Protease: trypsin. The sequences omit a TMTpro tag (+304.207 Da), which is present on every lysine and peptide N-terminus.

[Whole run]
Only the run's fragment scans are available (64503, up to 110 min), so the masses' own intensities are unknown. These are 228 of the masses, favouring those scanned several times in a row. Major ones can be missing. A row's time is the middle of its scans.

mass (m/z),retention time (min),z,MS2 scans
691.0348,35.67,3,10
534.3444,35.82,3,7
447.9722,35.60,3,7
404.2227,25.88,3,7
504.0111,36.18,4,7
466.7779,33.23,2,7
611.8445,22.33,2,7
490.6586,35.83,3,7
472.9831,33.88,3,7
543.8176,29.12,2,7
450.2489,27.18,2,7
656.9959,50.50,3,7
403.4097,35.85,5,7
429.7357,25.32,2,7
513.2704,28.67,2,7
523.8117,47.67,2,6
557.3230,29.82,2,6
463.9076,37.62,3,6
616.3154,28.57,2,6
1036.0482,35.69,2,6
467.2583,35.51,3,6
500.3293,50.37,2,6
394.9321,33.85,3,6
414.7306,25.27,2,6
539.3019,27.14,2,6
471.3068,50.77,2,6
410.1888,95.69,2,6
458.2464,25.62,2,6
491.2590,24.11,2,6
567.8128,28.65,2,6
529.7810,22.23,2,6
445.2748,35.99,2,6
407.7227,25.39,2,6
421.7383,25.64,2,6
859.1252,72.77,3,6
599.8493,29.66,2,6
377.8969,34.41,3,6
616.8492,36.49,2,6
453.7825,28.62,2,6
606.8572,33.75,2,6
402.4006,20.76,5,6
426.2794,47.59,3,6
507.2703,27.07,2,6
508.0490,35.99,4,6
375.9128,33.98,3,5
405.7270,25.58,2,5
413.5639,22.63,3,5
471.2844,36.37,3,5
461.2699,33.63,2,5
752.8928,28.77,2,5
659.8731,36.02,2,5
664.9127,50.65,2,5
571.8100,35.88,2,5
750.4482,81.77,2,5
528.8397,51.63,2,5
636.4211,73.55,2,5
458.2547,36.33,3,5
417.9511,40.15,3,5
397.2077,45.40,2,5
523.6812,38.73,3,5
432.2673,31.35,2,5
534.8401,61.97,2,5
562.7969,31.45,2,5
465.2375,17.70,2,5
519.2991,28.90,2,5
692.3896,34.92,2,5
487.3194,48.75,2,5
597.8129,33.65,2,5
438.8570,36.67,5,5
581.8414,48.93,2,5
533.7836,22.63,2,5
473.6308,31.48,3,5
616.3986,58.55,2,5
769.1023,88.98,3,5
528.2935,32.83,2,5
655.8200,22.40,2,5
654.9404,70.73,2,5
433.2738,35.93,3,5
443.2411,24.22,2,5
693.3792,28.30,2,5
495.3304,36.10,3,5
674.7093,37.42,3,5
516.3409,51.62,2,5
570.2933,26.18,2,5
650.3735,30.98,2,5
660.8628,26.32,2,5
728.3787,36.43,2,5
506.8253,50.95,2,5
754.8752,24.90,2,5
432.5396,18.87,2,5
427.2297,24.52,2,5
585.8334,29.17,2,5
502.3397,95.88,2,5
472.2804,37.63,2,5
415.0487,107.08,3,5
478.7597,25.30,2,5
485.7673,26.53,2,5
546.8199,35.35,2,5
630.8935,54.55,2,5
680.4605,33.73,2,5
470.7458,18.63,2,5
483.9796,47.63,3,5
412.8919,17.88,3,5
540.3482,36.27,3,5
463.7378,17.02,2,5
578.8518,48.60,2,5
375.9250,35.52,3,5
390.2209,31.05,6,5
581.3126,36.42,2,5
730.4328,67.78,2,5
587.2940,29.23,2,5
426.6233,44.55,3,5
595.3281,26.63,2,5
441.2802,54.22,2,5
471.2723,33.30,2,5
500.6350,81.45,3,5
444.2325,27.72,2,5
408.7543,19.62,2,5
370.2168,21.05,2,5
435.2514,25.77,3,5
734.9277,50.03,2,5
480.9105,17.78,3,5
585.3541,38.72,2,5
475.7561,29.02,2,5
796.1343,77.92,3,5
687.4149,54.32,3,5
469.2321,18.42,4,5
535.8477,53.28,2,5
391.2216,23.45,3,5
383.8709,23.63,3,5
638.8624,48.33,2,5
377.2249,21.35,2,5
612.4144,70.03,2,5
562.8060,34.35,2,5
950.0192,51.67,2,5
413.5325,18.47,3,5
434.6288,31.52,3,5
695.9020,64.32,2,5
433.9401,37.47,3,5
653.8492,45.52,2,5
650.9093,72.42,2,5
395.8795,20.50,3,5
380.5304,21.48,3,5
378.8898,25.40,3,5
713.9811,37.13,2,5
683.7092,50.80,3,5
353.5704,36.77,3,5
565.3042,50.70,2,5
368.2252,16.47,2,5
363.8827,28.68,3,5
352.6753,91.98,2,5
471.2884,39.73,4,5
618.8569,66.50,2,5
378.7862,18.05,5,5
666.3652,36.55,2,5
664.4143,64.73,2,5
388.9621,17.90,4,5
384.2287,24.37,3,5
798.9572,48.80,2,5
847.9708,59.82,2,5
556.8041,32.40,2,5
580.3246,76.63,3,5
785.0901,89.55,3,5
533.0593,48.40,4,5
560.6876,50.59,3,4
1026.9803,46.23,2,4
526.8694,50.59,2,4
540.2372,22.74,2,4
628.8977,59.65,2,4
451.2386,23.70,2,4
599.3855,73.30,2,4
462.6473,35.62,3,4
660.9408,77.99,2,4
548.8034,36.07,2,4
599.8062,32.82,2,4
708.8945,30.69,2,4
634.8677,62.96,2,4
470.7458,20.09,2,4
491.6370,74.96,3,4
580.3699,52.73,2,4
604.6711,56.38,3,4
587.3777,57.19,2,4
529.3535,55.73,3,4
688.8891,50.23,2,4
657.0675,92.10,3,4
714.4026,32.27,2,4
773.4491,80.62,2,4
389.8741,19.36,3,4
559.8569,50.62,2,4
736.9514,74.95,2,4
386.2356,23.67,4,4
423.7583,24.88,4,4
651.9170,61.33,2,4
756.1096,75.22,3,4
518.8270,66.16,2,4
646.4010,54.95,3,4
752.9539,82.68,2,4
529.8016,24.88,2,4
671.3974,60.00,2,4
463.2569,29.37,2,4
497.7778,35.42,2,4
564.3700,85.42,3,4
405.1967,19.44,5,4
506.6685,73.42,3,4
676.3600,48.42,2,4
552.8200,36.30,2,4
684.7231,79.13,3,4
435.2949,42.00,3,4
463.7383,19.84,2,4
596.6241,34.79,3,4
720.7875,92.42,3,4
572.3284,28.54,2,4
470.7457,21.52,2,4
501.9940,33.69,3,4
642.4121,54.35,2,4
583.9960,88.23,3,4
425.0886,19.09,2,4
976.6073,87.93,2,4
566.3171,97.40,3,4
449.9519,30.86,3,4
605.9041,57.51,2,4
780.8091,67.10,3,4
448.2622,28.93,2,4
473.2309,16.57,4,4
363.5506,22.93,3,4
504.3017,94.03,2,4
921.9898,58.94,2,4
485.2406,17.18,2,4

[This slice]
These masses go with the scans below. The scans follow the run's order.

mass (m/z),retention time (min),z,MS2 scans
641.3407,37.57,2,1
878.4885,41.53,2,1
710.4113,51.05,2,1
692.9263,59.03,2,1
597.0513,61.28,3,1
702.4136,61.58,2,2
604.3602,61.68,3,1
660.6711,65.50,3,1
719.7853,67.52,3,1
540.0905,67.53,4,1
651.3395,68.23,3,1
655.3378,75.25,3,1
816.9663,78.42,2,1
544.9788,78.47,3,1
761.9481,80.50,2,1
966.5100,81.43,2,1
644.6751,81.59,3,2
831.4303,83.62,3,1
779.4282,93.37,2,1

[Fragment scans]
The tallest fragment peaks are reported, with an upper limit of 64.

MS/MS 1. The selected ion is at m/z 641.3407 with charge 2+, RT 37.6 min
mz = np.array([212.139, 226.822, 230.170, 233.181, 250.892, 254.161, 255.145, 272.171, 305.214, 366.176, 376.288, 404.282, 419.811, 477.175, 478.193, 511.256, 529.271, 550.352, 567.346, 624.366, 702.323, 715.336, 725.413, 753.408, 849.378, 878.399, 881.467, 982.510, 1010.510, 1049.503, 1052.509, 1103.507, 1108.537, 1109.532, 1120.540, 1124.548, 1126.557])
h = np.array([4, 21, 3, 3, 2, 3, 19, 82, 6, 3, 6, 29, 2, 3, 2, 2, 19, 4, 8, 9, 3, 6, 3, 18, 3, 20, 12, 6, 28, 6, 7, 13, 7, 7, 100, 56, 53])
Candidates, best first:
  VYGEQEPR [99%]
Fragment annotation:
y2: 272.171
y4: 529.271
y6: 715.336
y7: 878.399
b1: 404.282
b2: 567.346
b3: 624.366
b4: 753.408
b5: 881.467
b6: 1010.510
y2-H2O: 254.161
y2-NH3: 255.145
y4-H2O: 511.256
a1: 376.288
a4: 725.413
a6: 982.510
YGEQ internal: 478.193
cleaved tag: 305.214

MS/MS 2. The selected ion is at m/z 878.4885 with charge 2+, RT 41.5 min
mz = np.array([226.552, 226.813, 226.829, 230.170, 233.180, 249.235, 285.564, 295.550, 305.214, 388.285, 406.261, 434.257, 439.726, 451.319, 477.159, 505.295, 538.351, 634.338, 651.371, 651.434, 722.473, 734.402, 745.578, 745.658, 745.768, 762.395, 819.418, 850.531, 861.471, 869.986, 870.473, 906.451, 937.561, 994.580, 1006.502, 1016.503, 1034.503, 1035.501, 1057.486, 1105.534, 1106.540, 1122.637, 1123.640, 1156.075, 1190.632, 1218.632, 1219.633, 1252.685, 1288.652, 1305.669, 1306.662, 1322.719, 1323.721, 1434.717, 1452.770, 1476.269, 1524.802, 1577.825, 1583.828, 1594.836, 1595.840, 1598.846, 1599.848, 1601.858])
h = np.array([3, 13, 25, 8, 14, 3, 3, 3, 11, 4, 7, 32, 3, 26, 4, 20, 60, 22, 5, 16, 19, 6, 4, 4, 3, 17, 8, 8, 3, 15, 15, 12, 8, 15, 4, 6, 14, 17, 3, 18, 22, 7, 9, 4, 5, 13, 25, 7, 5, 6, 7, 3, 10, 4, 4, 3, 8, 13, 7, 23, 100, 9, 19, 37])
Candidates, best first:
  EAEQGSQAISK [99%]
Fragment annotation:
y1: 451.319
y2: 538.351
y3: 651.434
y4: 722.473
y5: 850.531
y6: 937.561
y7: 994.580
y8: 1122.637
y10: 1322.719
b1: 434.257
b2: 505.295
b3: 634.338
b4: 762.395
b5: 819.418
b6: 906.451
b7: 1034.503
b8: 1105.534
b9: 1218.632
b10: 1305.669
b7-H2O: 1016.503
b10-NH3: 1288.652
a1: 406.261
a4: 734.402
a9: 1190.632
precursor-NH3^2: 869.986
cleaved tag: 305.214
b7 iso1: 1035.501
b8 iso1: 1106.540
y8 iso1: 1123.640
b10 iso1: 1306.662

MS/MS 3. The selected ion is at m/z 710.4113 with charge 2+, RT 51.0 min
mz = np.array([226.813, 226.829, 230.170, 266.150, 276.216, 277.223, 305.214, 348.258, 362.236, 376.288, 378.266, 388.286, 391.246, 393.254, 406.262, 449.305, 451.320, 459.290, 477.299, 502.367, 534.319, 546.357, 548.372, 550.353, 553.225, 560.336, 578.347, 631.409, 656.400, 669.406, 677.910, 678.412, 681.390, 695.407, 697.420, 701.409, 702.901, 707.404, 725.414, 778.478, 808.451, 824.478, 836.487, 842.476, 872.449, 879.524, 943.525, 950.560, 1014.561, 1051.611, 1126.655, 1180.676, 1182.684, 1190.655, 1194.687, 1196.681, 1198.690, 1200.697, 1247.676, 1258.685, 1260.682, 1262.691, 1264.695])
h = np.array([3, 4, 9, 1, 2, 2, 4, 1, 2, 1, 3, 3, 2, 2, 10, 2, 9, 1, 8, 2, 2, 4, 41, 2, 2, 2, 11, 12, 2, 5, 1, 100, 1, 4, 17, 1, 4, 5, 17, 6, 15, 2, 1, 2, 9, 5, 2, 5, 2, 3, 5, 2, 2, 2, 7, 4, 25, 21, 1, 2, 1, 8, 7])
Candidates, best first:
  TATFM[Oxidation]PK [99%]
Fragment annotation:
y1: 451.320
y2: 548.372
y3: 695.407
y4: 842.476
y5: 943.525
y6: 1014.561
b1: 406.262
b2: 477.299
b3: 578.347
b4: 725.414
b5: 872.449
y3-CH4SO: 631.409
y4-CH4SO: 778.478
y5-CH4SO: 879.524
y6-CH4SO: 950.560
b2-H2O: 459.290
b3-H2O: 560.336
b4-H2O: 707.404
b5-CH4SO: 808.451
a1: 378.266
a2: 449.305
a3: 550.353
a4: 697.420
precursor-CH4SO^2: 678.412
precursor-H2O^2: 701.409
cleaved tag: 305.214

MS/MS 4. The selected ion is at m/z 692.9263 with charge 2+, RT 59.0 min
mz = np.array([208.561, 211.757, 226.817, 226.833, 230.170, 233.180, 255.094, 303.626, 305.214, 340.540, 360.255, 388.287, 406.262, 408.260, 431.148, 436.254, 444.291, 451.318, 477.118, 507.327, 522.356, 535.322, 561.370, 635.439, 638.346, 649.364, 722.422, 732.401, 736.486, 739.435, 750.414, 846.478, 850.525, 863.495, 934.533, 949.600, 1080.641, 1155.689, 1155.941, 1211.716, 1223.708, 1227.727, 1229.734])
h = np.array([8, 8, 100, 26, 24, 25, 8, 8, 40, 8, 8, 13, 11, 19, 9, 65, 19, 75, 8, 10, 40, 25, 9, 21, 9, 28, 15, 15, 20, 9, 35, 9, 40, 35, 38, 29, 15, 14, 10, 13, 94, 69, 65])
Candidates, best first:
  MVNTLAK [99%]
Fragment annotation:
y1: 451.318
y2: 522.356
y3: 635.439
y4: 736.486
y5: 850.525
y6: 949.600
b1: 436.254
b2: 535.322
b3: 649.364
b4: 750.414
b5: 863.495
b6: 934.533
b4-H2O: 732.401
a1: 408.260
a2: 507.327
a4: 722.422
cleaved tag: 305.214

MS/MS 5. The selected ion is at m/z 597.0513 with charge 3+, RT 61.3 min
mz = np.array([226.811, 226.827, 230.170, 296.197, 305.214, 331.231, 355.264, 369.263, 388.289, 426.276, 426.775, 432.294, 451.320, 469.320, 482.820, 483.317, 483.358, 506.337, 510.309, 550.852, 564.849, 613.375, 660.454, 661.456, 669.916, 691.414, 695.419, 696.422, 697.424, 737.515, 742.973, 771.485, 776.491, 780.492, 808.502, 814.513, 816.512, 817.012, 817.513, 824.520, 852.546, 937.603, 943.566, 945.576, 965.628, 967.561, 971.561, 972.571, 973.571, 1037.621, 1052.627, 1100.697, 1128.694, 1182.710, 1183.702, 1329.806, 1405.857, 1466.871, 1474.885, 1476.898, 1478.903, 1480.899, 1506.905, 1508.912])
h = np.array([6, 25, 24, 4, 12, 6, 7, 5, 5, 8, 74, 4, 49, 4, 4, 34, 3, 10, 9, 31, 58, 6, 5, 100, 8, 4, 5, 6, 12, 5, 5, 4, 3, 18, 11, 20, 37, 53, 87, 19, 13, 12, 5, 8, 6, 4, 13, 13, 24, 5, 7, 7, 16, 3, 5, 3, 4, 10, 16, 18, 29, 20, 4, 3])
Candidates, best first:
  KDLYPIK [99%]
Fragment annotation:
y1: 451.320
y3: 661.456
y3^2: 331.231
y4: 824.520
y5: 937.603
y6: 1052.627
b1: 737.515
b1^2: 369.263
b2: 852.546
b2^2: 426.775
b3: 965.628
b3^2: 483.317
b4: 1128.694
b4^2: 564.849
b5^2: 613.375
b6^2: 669.916
a4: 1100.697
cleaved tag: 305.214

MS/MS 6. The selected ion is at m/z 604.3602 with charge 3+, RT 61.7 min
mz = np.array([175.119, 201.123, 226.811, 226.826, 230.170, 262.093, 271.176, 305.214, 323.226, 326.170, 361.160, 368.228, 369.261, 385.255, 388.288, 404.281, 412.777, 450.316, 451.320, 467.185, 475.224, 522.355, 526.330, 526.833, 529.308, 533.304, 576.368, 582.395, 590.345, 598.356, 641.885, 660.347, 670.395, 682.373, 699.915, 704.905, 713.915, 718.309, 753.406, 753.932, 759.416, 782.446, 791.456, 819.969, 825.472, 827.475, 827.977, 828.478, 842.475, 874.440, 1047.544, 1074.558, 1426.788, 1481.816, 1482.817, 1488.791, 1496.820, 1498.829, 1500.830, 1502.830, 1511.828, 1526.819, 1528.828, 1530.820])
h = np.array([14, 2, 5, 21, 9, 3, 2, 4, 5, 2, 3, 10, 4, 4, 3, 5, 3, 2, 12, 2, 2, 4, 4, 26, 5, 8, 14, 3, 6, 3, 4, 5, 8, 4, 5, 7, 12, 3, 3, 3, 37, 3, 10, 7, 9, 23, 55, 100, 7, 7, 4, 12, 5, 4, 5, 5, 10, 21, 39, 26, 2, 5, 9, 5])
Candidates, best first:
  KSLDVMGSPIR [99%]
Fragment annotation:
y1: 175.119
y3: 385.255
y5: 529.308
y6: 660.347
y7: 759.416
y8: 874.440
y10: 1074.558
b1^2: 369.261
b2^2: 412.777
b4^2: 526.833
b5^2: 576.368
b6^2: 641.885
b7^2: 670.395
b8^2: 713.915
y2-NH3: 271.176
y3-NH3: 368.228
b8-H2O^2: 704.905
b9-NH3^2: 753.932
precursor-H2O^3: 598.356
cleaved tag: 305.214

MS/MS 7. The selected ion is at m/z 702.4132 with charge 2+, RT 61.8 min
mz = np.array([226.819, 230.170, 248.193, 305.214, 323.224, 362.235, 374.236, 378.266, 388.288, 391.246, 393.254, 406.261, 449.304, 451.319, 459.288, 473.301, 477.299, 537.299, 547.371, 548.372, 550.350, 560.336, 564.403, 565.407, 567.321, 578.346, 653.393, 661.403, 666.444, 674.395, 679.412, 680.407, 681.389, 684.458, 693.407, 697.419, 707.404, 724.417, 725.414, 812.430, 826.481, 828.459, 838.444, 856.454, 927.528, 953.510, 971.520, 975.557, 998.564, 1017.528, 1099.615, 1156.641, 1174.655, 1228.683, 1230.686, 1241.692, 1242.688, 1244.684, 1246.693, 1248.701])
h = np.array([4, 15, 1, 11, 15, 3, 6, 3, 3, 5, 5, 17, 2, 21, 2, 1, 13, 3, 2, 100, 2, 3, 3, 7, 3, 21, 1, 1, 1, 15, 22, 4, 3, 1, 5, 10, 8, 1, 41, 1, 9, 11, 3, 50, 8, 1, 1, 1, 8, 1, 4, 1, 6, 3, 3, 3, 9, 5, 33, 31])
Compared with scan 3, the neutral mass is about 16.00 Da lighter. Recurring here: that scan's b1, b2, b3, b4, y1 and y2. Moved by the same mass: that scan's b5 to 856.454, y3 to 679.412, y4 to 826.481, y5 to 927.528, y6 to 998.564.
Candidates, best first:
  TATFMPK [99%]
Fragment annotation:
y1: 451.319
y2: 548.372
y3: 679.412
y4: 826.481
y5: 927.528
y6: 998.564
b1: 406.261
b2: 477.299
b3: 578.346
b4: 725.414
b5: 856.454
b6: 953.510
y3-H2O: 661.403
b2-H2O: 459.288
b3-H2O: 560.336
b4-H2O: 707.404
b5-H2O: 838.444
a1: 378.266
a2: 449.304
a3: 550.350
a4: 697.419
a5: 828.459
precursor-H2O^2: 693.407
cleaved tag: 305.214

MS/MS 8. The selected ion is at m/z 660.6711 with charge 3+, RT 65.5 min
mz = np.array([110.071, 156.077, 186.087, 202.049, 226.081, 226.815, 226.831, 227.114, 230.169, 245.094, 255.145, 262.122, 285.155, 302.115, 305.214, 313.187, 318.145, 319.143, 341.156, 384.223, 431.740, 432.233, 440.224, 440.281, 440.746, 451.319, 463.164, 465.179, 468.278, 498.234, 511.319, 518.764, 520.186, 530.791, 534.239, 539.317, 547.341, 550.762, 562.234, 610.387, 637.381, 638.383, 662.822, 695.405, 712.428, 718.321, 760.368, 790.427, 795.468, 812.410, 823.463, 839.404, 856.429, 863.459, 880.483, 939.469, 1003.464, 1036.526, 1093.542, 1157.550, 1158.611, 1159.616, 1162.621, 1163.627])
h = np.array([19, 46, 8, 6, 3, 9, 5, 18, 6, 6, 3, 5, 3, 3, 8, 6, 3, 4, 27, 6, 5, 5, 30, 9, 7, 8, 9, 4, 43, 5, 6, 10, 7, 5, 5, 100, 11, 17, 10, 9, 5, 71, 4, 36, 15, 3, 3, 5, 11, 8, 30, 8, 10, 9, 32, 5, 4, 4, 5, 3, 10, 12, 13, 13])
Candidates, best first:
  YAVGQGPM[Oxidation]W[Dioxidation]VVVNAH [85%]
  something unlisted [15%]
Fragment annotation:
y1: 156.077
y2: 227.114
y3: 341.156
y4: 440.224
y7: 856.429
y8: 1003.464
y9^2: 550.762
y10: 1157.550
b1: 468.278
b2: 539.317
b3: 638.383
b4: 695.405
b5: 823.463
b6: 880.483
y7-NH3: 839.404
y8-CH4SO: 939.469
y9-CH4SO: 1036.526
y9-CH4SO^2: 518.764
y10-CH4SO: 1093.542
b6-NH3: 863.459
a1: 440.281
a2: 511.319
a3: 610.387
a5: 795.468
GQ internal: 186.087
PM[Oxidation] internal: 245.094
VGQ internal: 285.155
GPM[Oxidation] internal: 302.115
VVN internal: 313.187
W[Dioxidation]V internal: 318.145
VVNA internal: 384.223
PM[Oxidation]W[Dioxidation] internal: 463.164
M[Oxidation]W[Dioxidation]V internal: 465.179
GPM[Oxidation]W[Dioxidation] internal: 520.186
PM[Oxidation]W[Dioxidation]V internal: 562.234
PM[Oxidation]W[Dioxidation]VVV internal: 760.368
Imm-H: 110.071
cleaved tag: 305.214

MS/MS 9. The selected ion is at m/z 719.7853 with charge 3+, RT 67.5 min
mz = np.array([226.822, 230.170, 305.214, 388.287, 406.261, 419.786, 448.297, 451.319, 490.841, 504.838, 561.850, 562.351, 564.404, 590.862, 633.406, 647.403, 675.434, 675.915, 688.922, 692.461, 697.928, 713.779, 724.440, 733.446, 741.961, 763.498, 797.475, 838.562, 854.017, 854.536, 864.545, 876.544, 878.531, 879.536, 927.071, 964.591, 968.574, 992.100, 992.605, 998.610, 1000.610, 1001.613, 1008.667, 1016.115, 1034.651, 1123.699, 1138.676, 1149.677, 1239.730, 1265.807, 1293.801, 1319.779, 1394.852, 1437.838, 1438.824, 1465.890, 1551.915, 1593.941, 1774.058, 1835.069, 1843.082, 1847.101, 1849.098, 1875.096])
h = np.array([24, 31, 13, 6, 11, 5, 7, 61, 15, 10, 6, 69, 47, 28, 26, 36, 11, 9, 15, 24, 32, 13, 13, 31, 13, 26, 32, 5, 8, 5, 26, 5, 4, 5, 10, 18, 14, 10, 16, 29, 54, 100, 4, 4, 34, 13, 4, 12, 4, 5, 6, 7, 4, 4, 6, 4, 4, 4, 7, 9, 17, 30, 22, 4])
Candidates, best first:
  TKGIDGLTAQLK [99%]
Fragment annotation:
y1: 451.319
y2: 564.404
y3: 692.461
y4: 763.498
y5: 864.545
y7: 1034.651
y8: 1149.677
y10: 1319.779
y11^2: 876.544
b1: 406.261
b2: 838.562
b2^2: 419.786
b3^2: 448.297
b4: 1008.667
b4^2: 504.838
b5: 1123.699
b5^2: 562.351
b6^2: 590.862
b7: 1293.801
b7^2: 647.403
b8: 1394.852
b8^2: 697.928
b9: 1465.890
b9^2: 733.446
b10: 1593.941
b10^2: 797.475
b11^2: 854.017
y3-NH3: 675.434
b8-H2O^2: 688.922
b9-H2O^2: 724.440
a7: 1265.807
precursor-H2O^3: 713.779
cleaved tag: 305.214

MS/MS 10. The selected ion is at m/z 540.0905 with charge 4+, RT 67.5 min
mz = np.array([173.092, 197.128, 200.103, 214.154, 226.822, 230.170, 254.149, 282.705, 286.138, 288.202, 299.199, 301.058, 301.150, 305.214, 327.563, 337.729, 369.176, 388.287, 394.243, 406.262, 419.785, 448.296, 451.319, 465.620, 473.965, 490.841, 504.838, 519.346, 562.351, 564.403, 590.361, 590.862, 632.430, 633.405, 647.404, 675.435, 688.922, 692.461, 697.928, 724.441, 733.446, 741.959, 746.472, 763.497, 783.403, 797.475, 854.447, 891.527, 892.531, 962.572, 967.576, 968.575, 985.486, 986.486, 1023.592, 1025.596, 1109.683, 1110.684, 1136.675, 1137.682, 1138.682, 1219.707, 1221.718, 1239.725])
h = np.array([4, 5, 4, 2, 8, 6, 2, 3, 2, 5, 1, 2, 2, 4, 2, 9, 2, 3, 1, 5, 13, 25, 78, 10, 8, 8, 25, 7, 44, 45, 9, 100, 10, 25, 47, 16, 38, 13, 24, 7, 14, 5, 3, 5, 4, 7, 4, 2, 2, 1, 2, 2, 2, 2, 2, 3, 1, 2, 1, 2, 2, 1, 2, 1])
The same neutral mass as scan 9, in a different charge state and at about the same time. Shared peaks include scan 9's b7^2, b8^2, b9^2, b10^2, y1, y2, y3 and y4.
Candidates, best first:
  TKGIDGLTAQLK [99%]
Fragment annotation:
y1: 451.319
y2: 564.403
y2^2: 282.705
y3: 692.461
y4: 763.497
b1: 406.262
b2^2: 419.785
b3^2: 448.296
b4^2: 504.838
b5^2: 562.351
b6^2: 590.862
b7^2: 647.404
b8^2: 697.928
b9^2: 733.446
b10^2: 797.475
y3-NH3: 675.435
y4-NH3: 746.472
b8-H2O^2: 688.922
b9-H2O^2: 724.441
TA internal: 173.092
AQ internal: 200.103
GID internal: 286.138
TAQ internal: 301.150
cleaved tag: 305.214
Another precursor seems to contribute: TLLMAGVSHDLR [z=3] - y2 288.202, b2 519.346, b3 632.430, y8 854.447, b6 891.527, y9 985.486

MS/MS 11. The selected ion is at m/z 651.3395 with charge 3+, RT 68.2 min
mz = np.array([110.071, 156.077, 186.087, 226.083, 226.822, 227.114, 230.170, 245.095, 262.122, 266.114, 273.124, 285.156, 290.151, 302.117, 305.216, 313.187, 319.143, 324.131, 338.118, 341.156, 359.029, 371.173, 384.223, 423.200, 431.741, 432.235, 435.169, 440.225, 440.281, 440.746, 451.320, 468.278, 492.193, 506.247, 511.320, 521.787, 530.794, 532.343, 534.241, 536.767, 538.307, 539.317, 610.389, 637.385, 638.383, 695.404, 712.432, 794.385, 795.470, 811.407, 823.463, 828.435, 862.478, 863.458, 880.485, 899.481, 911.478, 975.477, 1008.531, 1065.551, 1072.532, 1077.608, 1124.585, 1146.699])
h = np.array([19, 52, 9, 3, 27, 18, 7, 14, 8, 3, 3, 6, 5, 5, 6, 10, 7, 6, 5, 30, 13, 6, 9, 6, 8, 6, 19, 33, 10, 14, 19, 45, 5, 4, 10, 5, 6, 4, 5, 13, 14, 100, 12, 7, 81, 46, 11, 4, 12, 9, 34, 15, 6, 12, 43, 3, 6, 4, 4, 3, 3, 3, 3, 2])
Against scan 8, the neutral mass is about 27.99 Da lighter. Recurring here: scan 8's b3, b4, b5, b6, y1, y2, y3 and y4. Shifted by that mass, divided by the ion's charge: scan 8's y7 to 828.435, y8 to 975.477, y9^2 to 536.767.
Candidates, best first:
  YAVGQGPM[Oxidation]W[Trp->Kynurenin]VVVNAH [85%]
  something unlisted [15%]
Fragment annotation:
y1: 156.077
y2: 227.114
y3: 341.156
y4: 440.225
y7: 828.435
y8: 975.477
y9: 1072.532
y9^2: 536.767
b1: 468.278
b2: 539.317
b3: 638.383
b4: 695.404
b5: 823.463
b6: 880.485
y3-NH3: 324.131
y4-NH3: 423.200
y7-NH3: 811.407
y8-CH4SO: 911.478
y9-CH4SO: 1008.531
y10-CH4SO: 1065.551
b6-H2O: 862.478
b6-NH3: 863.458
a1: 440.281
a2: 511.320
a3: 610.389
a5: 795.470
GQ internal: 186.087
PM[Oxidation] internal: 245.095
VGQ internal: 285.156
W[Trp->Kynurenin]V internal: 290.151
GPM[Oxidation] internal: 302.117
VVN internal: 313.187
M[Oxidation]W[Trp->Kynurenin] internal: 338.118
VVNA internal: 384.223
PM[Oxidation]W[Trp->Kynurenin] internal: 435.169
GPM[Oxidation]W[Trp->Kynurenin] internal: 492.193
PM[Oxidation]W[Trp->Kynurenin]V internal: 534.241
Imm-H: 110.071
cleaved tag: 305.216

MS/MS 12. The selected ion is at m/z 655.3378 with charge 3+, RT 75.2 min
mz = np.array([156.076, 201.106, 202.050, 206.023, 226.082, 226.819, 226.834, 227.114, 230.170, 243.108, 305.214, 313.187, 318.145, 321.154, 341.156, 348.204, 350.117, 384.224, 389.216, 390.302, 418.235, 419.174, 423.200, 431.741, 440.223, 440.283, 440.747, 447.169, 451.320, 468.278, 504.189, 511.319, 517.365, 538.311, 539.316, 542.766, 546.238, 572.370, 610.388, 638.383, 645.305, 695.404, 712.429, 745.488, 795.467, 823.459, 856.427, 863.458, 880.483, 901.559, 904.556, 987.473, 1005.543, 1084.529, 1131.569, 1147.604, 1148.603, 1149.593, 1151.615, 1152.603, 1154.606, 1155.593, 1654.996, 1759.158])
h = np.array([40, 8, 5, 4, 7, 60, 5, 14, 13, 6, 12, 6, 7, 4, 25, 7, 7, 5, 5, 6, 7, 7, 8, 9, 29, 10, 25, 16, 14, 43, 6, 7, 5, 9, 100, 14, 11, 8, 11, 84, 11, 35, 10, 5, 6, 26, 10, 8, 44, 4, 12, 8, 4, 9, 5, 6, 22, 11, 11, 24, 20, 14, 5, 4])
Against scan 8, this peptide measures about 16.00 Da lighter. Shared peaks include scan 8's b4, b5, b6, y1, y2, y3, y4 and y7. Moved by the same mass, divided by the ion's charge: scan 8's y8 to 987.473, y9^2 to 542.766.
Candidates, best first:
  YAVGQGPMW[Dioxidation]VVVNAH [85%]
  something unlisted [15%]
Fragment annotation:
y1: 156.076
y2: 227.114
y3: 341.156
y4: 440.223
y7: 856.427
y8: 987.473
y9: 1084.529
y9^2: 542.766
b1: 468.278
b2: 539.316
b3: 638.383
b4: 695.404
b5: 823.459
b6: 880.483
y4-NH3: 423.200
b6-NH3: 863.458
a1: 440.283
a2: 511.319
a3: 610.388
a5: 795.467
GQG internal: 243.108
VVN internal: 313.187
W[Dioxidation]V internal: 318.145
MW[Dioxidation] internal: 350.117
VVNA internal: 384.224
PMW[Dioxidation] internal: 447.169
GPMW[Dioxidation] internal: 504.189
PMW[Dioxidation]V internal: 546.238
PMW[Dioxidation]VV internal: 645.305
cleaved tag: 305.214

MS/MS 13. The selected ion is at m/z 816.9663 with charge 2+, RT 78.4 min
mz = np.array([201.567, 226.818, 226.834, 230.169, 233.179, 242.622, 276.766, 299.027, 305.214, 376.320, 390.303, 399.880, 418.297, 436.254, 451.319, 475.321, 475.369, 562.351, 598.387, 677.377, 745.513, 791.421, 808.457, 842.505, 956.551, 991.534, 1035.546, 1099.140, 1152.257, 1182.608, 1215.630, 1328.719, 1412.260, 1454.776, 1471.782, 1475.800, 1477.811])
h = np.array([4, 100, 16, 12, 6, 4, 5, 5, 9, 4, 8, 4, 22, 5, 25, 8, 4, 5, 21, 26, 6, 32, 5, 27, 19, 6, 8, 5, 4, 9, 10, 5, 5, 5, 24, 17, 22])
Candidates, best first:
  LGSDNPFFK [99%]
Fragment annotation:
y1: 451.319
y2: 598.387
y4: 842.505
y5: 956.551
y8: 1215.630
b1: 418.297
b2: 475.321
b3: 562.351
b4: 677.377
b5: 791.421
b7: 1035.546
b8: 1182.608
a1: 390.303
precursor-NH3^2: 808.457
cleaved tag: 305.214

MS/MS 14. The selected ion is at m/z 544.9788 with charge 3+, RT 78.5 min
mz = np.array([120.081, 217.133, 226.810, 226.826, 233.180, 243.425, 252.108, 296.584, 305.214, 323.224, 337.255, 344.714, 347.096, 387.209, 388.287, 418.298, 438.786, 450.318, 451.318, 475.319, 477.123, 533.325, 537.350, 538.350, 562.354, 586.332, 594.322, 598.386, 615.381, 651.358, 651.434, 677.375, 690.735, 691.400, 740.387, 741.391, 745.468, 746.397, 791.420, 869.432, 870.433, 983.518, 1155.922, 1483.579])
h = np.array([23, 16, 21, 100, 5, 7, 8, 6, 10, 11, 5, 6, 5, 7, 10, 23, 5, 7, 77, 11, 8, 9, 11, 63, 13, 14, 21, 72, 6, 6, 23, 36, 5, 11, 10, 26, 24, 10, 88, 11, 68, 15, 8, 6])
The same neutral mass as scan 13, at another charge and at about the same time. Recurring here: scan 13's b1, b2, b3, b4, b5, y1 and y2.
Candidates, best first:
  LGSDNPFFK [99%]
Fragment annotation:
y1: 451.318
y2: 598.386
b1: 418.298
b2: 475.319
b3: 562.354
b4: 677.375
b5: 791.420
Imm-F: 120.081
cleaved tag: 305.214

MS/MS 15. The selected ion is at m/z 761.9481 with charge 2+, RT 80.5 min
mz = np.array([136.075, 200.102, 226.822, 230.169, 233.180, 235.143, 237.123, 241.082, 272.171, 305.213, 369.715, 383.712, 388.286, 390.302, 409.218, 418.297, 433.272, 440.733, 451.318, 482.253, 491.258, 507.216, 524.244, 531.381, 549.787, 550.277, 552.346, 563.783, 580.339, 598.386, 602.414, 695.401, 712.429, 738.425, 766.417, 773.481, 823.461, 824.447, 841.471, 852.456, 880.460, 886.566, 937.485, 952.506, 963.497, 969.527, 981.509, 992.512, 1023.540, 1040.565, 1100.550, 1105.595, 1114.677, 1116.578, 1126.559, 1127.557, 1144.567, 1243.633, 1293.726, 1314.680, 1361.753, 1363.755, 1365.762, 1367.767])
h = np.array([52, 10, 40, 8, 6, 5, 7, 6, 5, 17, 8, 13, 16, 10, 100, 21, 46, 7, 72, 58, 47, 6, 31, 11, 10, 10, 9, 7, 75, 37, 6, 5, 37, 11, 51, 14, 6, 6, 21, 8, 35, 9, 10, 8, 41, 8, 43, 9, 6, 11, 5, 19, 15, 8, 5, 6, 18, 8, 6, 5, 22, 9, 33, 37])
Candidates, best first:
  IIAGNIIN[Deamidated]FSR [99%]
Fragment annotation:
y3: 409.218
y4: 524.244
y9: 992.512
y10: 1105.595
b1: 418.297
b2: 531.381
b3: 602.414
b5: 773.481
b6: 886.566
b8: 1114.677
y4-NH3: 507.216
a1: 390.302
cleaved tag: 305.213

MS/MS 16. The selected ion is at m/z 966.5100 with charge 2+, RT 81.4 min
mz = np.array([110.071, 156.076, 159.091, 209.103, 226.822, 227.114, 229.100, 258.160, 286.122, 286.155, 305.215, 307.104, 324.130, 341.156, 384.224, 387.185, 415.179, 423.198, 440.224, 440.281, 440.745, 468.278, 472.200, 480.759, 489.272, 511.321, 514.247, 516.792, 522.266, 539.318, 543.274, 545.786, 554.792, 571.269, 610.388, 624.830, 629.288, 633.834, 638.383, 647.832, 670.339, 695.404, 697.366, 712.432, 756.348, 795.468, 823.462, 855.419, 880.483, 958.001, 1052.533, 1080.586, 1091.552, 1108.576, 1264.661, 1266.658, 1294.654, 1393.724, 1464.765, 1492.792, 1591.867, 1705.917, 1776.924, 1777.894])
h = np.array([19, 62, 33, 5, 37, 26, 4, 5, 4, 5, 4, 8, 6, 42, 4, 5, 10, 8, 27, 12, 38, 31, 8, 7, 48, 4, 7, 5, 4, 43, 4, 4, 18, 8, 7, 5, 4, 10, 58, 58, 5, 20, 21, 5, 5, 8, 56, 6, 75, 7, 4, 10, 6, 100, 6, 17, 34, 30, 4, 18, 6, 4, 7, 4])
Against scan 12, the neutral mass is about 31.99 Da lighter. Shared peaks include that scan's b3, b4, b5, b6, y1, y2, y3 and y4. Moved by the same mass: that scan's y9 to 1052.533.
Candidates, best first:
  YAVGQGPMWVVVNAH [99%]
Fragment annotation:
y1: 156.076
y2: 227.114
y3: 341.156
y4: 440.224
y9: 1052.533
b1: 468.278
b2: 539.318
b3: 638.383
b4: 695.404
b5: 823.462
b6: 880.483
b8: 1108.576
b9: 1294.654
b10: 1393.724
b11: 1492.792
b12: 1591.867
b13: 1705.917
y2-H2O: 209.103
y3-NH3: 324.130
y4-NH3: 423.198
y5-NH3: 522.266
b8-NH3: 1091.552
a1: 440.281
a2: 511.321
a3: 610.388
a5: 795.468
a8: 1080.586
a9: 1266.658
precursor-NH3^2: 958.001
PM internal: 229.100
WV-CO internal: 258.160
GPM internal: 286.122
WV internal: 286.155
VVNA internal: 384.224
PMW internal: 415.179
GPMW internal: 472.200
PMWV internal: 514.247
Imm-H: 110.071
Imm-W: 159.091
cleaved tag: 305.215

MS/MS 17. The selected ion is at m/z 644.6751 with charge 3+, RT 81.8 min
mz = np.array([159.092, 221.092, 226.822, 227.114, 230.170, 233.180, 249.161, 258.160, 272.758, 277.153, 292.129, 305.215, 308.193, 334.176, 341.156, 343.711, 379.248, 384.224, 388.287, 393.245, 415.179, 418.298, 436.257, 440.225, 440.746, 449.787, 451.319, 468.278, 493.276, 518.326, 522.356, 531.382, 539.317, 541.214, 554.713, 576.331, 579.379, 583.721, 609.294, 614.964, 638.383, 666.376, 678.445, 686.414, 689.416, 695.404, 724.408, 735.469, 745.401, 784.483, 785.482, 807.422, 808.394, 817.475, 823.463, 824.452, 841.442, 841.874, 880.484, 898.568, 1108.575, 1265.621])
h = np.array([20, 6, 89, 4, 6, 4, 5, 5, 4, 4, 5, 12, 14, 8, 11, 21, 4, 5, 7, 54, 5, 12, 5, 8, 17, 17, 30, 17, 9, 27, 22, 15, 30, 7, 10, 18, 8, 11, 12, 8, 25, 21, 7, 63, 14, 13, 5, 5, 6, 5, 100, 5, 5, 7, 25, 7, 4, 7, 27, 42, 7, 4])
The same neutral mass as scan 16, in a different charge state and at about the same time. The peaks in common include that scan's b3, b4, b5, b6, b8, y2, y3 and y4.
Candidates, best first:
  YAVGQGPMWVVVNAH [99%]
Fragment annotation:
y2: 227.114
y3: 341.156
y4: 440.225
b1: 468.278
b2: 539.317
b3: 638.383
b4: 695.404
b5: 823.463
b6: 880.484
b8: 1108.575
y7-NH3: 807.422
VVNA internal: 384.224
PMW internal: 415.179
Imm-W: 159.092
cleaved tag: 305.215

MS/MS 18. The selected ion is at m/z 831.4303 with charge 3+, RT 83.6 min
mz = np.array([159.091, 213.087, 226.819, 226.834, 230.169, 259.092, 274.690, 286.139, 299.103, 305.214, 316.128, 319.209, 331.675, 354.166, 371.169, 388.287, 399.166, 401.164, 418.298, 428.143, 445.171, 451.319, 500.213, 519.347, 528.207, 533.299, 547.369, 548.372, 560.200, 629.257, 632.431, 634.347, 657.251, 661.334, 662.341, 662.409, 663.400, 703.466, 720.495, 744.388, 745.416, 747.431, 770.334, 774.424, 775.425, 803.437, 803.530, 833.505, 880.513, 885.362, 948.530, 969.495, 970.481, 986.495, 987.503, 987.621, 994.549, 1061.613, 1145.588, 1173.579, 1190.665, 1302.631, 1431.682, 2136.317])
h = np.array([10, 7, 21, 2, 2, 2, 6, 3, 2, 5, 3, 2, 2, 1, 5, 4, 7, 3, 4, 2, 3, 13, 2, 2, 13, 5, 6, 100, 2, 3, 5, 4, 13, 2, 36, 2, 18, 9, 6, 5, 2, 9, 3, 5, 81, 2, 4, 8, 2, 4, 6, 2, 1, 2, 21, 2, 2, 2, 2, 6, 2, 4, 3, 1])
Candidates, best first:
  GGNELPDWEELDGLDPK [99%]
Fragment annotation:
y1: 451.319
y2: 548.372
y2^2: 274.690
y3: 663.400
y5: 833.505
y6: 948.530
y7: 1061.613
y8: 1190.665
b3: 533.299
b4: 662.341
b5: 775.425
b7: 987.503
b8: 1173.579
b9: 1302.631
y10-H2O^2: 744.388
b7-H2O: 969.495
b7-NH3: 970.481
a4: 634.347
a5: 747.431
a8: 1145.588
PD internal: 213.087
EE internal: 259.092
LDG internal: 286.139
WE internal: 316.128
PDW internal: 399.166
DGLD internal: 401.164
WEE internal: 445.171
PDWE internal: 528.207
DWEE internal: 560.200
PDWEE internal: 657.251
PDWEEL internal: 770.334
Imm-W: 159.091
cleaved tag: 305.214

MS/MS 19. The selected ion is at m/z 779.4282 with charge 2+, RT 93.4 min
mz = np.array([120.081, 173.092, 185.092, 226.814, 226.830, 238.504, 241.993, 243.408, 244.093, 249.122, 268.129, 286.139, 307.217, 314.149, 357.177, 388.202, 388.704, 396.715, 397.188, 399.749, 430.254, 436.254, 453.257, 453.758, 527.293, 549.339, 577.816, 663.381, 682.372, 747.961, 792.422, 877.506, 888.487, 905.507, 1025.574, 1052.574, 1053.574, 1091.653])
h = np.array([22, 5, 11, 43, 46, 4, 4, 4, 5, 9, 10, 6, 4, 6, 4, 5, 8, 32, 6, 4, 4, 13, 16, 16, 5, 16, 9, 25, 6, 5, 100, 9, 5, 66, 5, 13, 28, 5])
Candidates, best first:
  MLNELFTTTAI [99%]
Fragment annotation:
b1: 436.254
b2: 549.339
b3: 663.381
b4: 792.422
b5: 905.507
b6: 1052.574
b5-NH3: 888.487
a5: 877.506
TA internal: 173.092
NE internal: 244.093
FT internal: 249.122
LNE internal: 357.177
Imm-F: 120.081

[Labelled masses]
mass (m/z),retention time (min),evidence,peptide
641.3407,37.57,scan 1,VYGEQEPR
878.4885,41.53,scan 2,EAEQGSQAISK
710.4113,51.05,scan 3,TATFM[Oxidation]PK
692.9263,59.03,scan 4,MVNTLAK
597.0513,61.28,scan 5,KDLYPIK
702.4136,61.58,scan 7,TATFMPK
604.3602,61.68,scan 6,KSLDVMGSPIR
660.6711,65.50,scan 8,YAVGQGPM[Oxidation]W[Dioxidation]VVVNAH
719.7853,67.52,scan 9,TKGIDGLTAQLK
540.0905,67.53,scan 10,TKGIDGLTAQLK
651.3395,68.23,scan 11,YAVGQGPM[Oxidation]W[Trp->Kynurenin]VVVNAH
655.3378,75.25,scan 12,YAVGQGPMW[Dioxidation]VVVNAH
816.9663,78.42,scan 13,LGSDNPFFK
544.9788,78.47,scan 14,LGSDNPFFK
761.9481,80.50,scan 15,IIAGNIIN[Deamidated]FSR
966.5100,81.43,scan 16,YAVGQGPMWVVVNAH
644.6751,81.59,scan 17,YAVGQGPMWVVVNAH
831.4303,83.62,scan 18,GGNELPDWEELDGLDPK
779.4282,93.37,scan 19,MLNELFTTTAI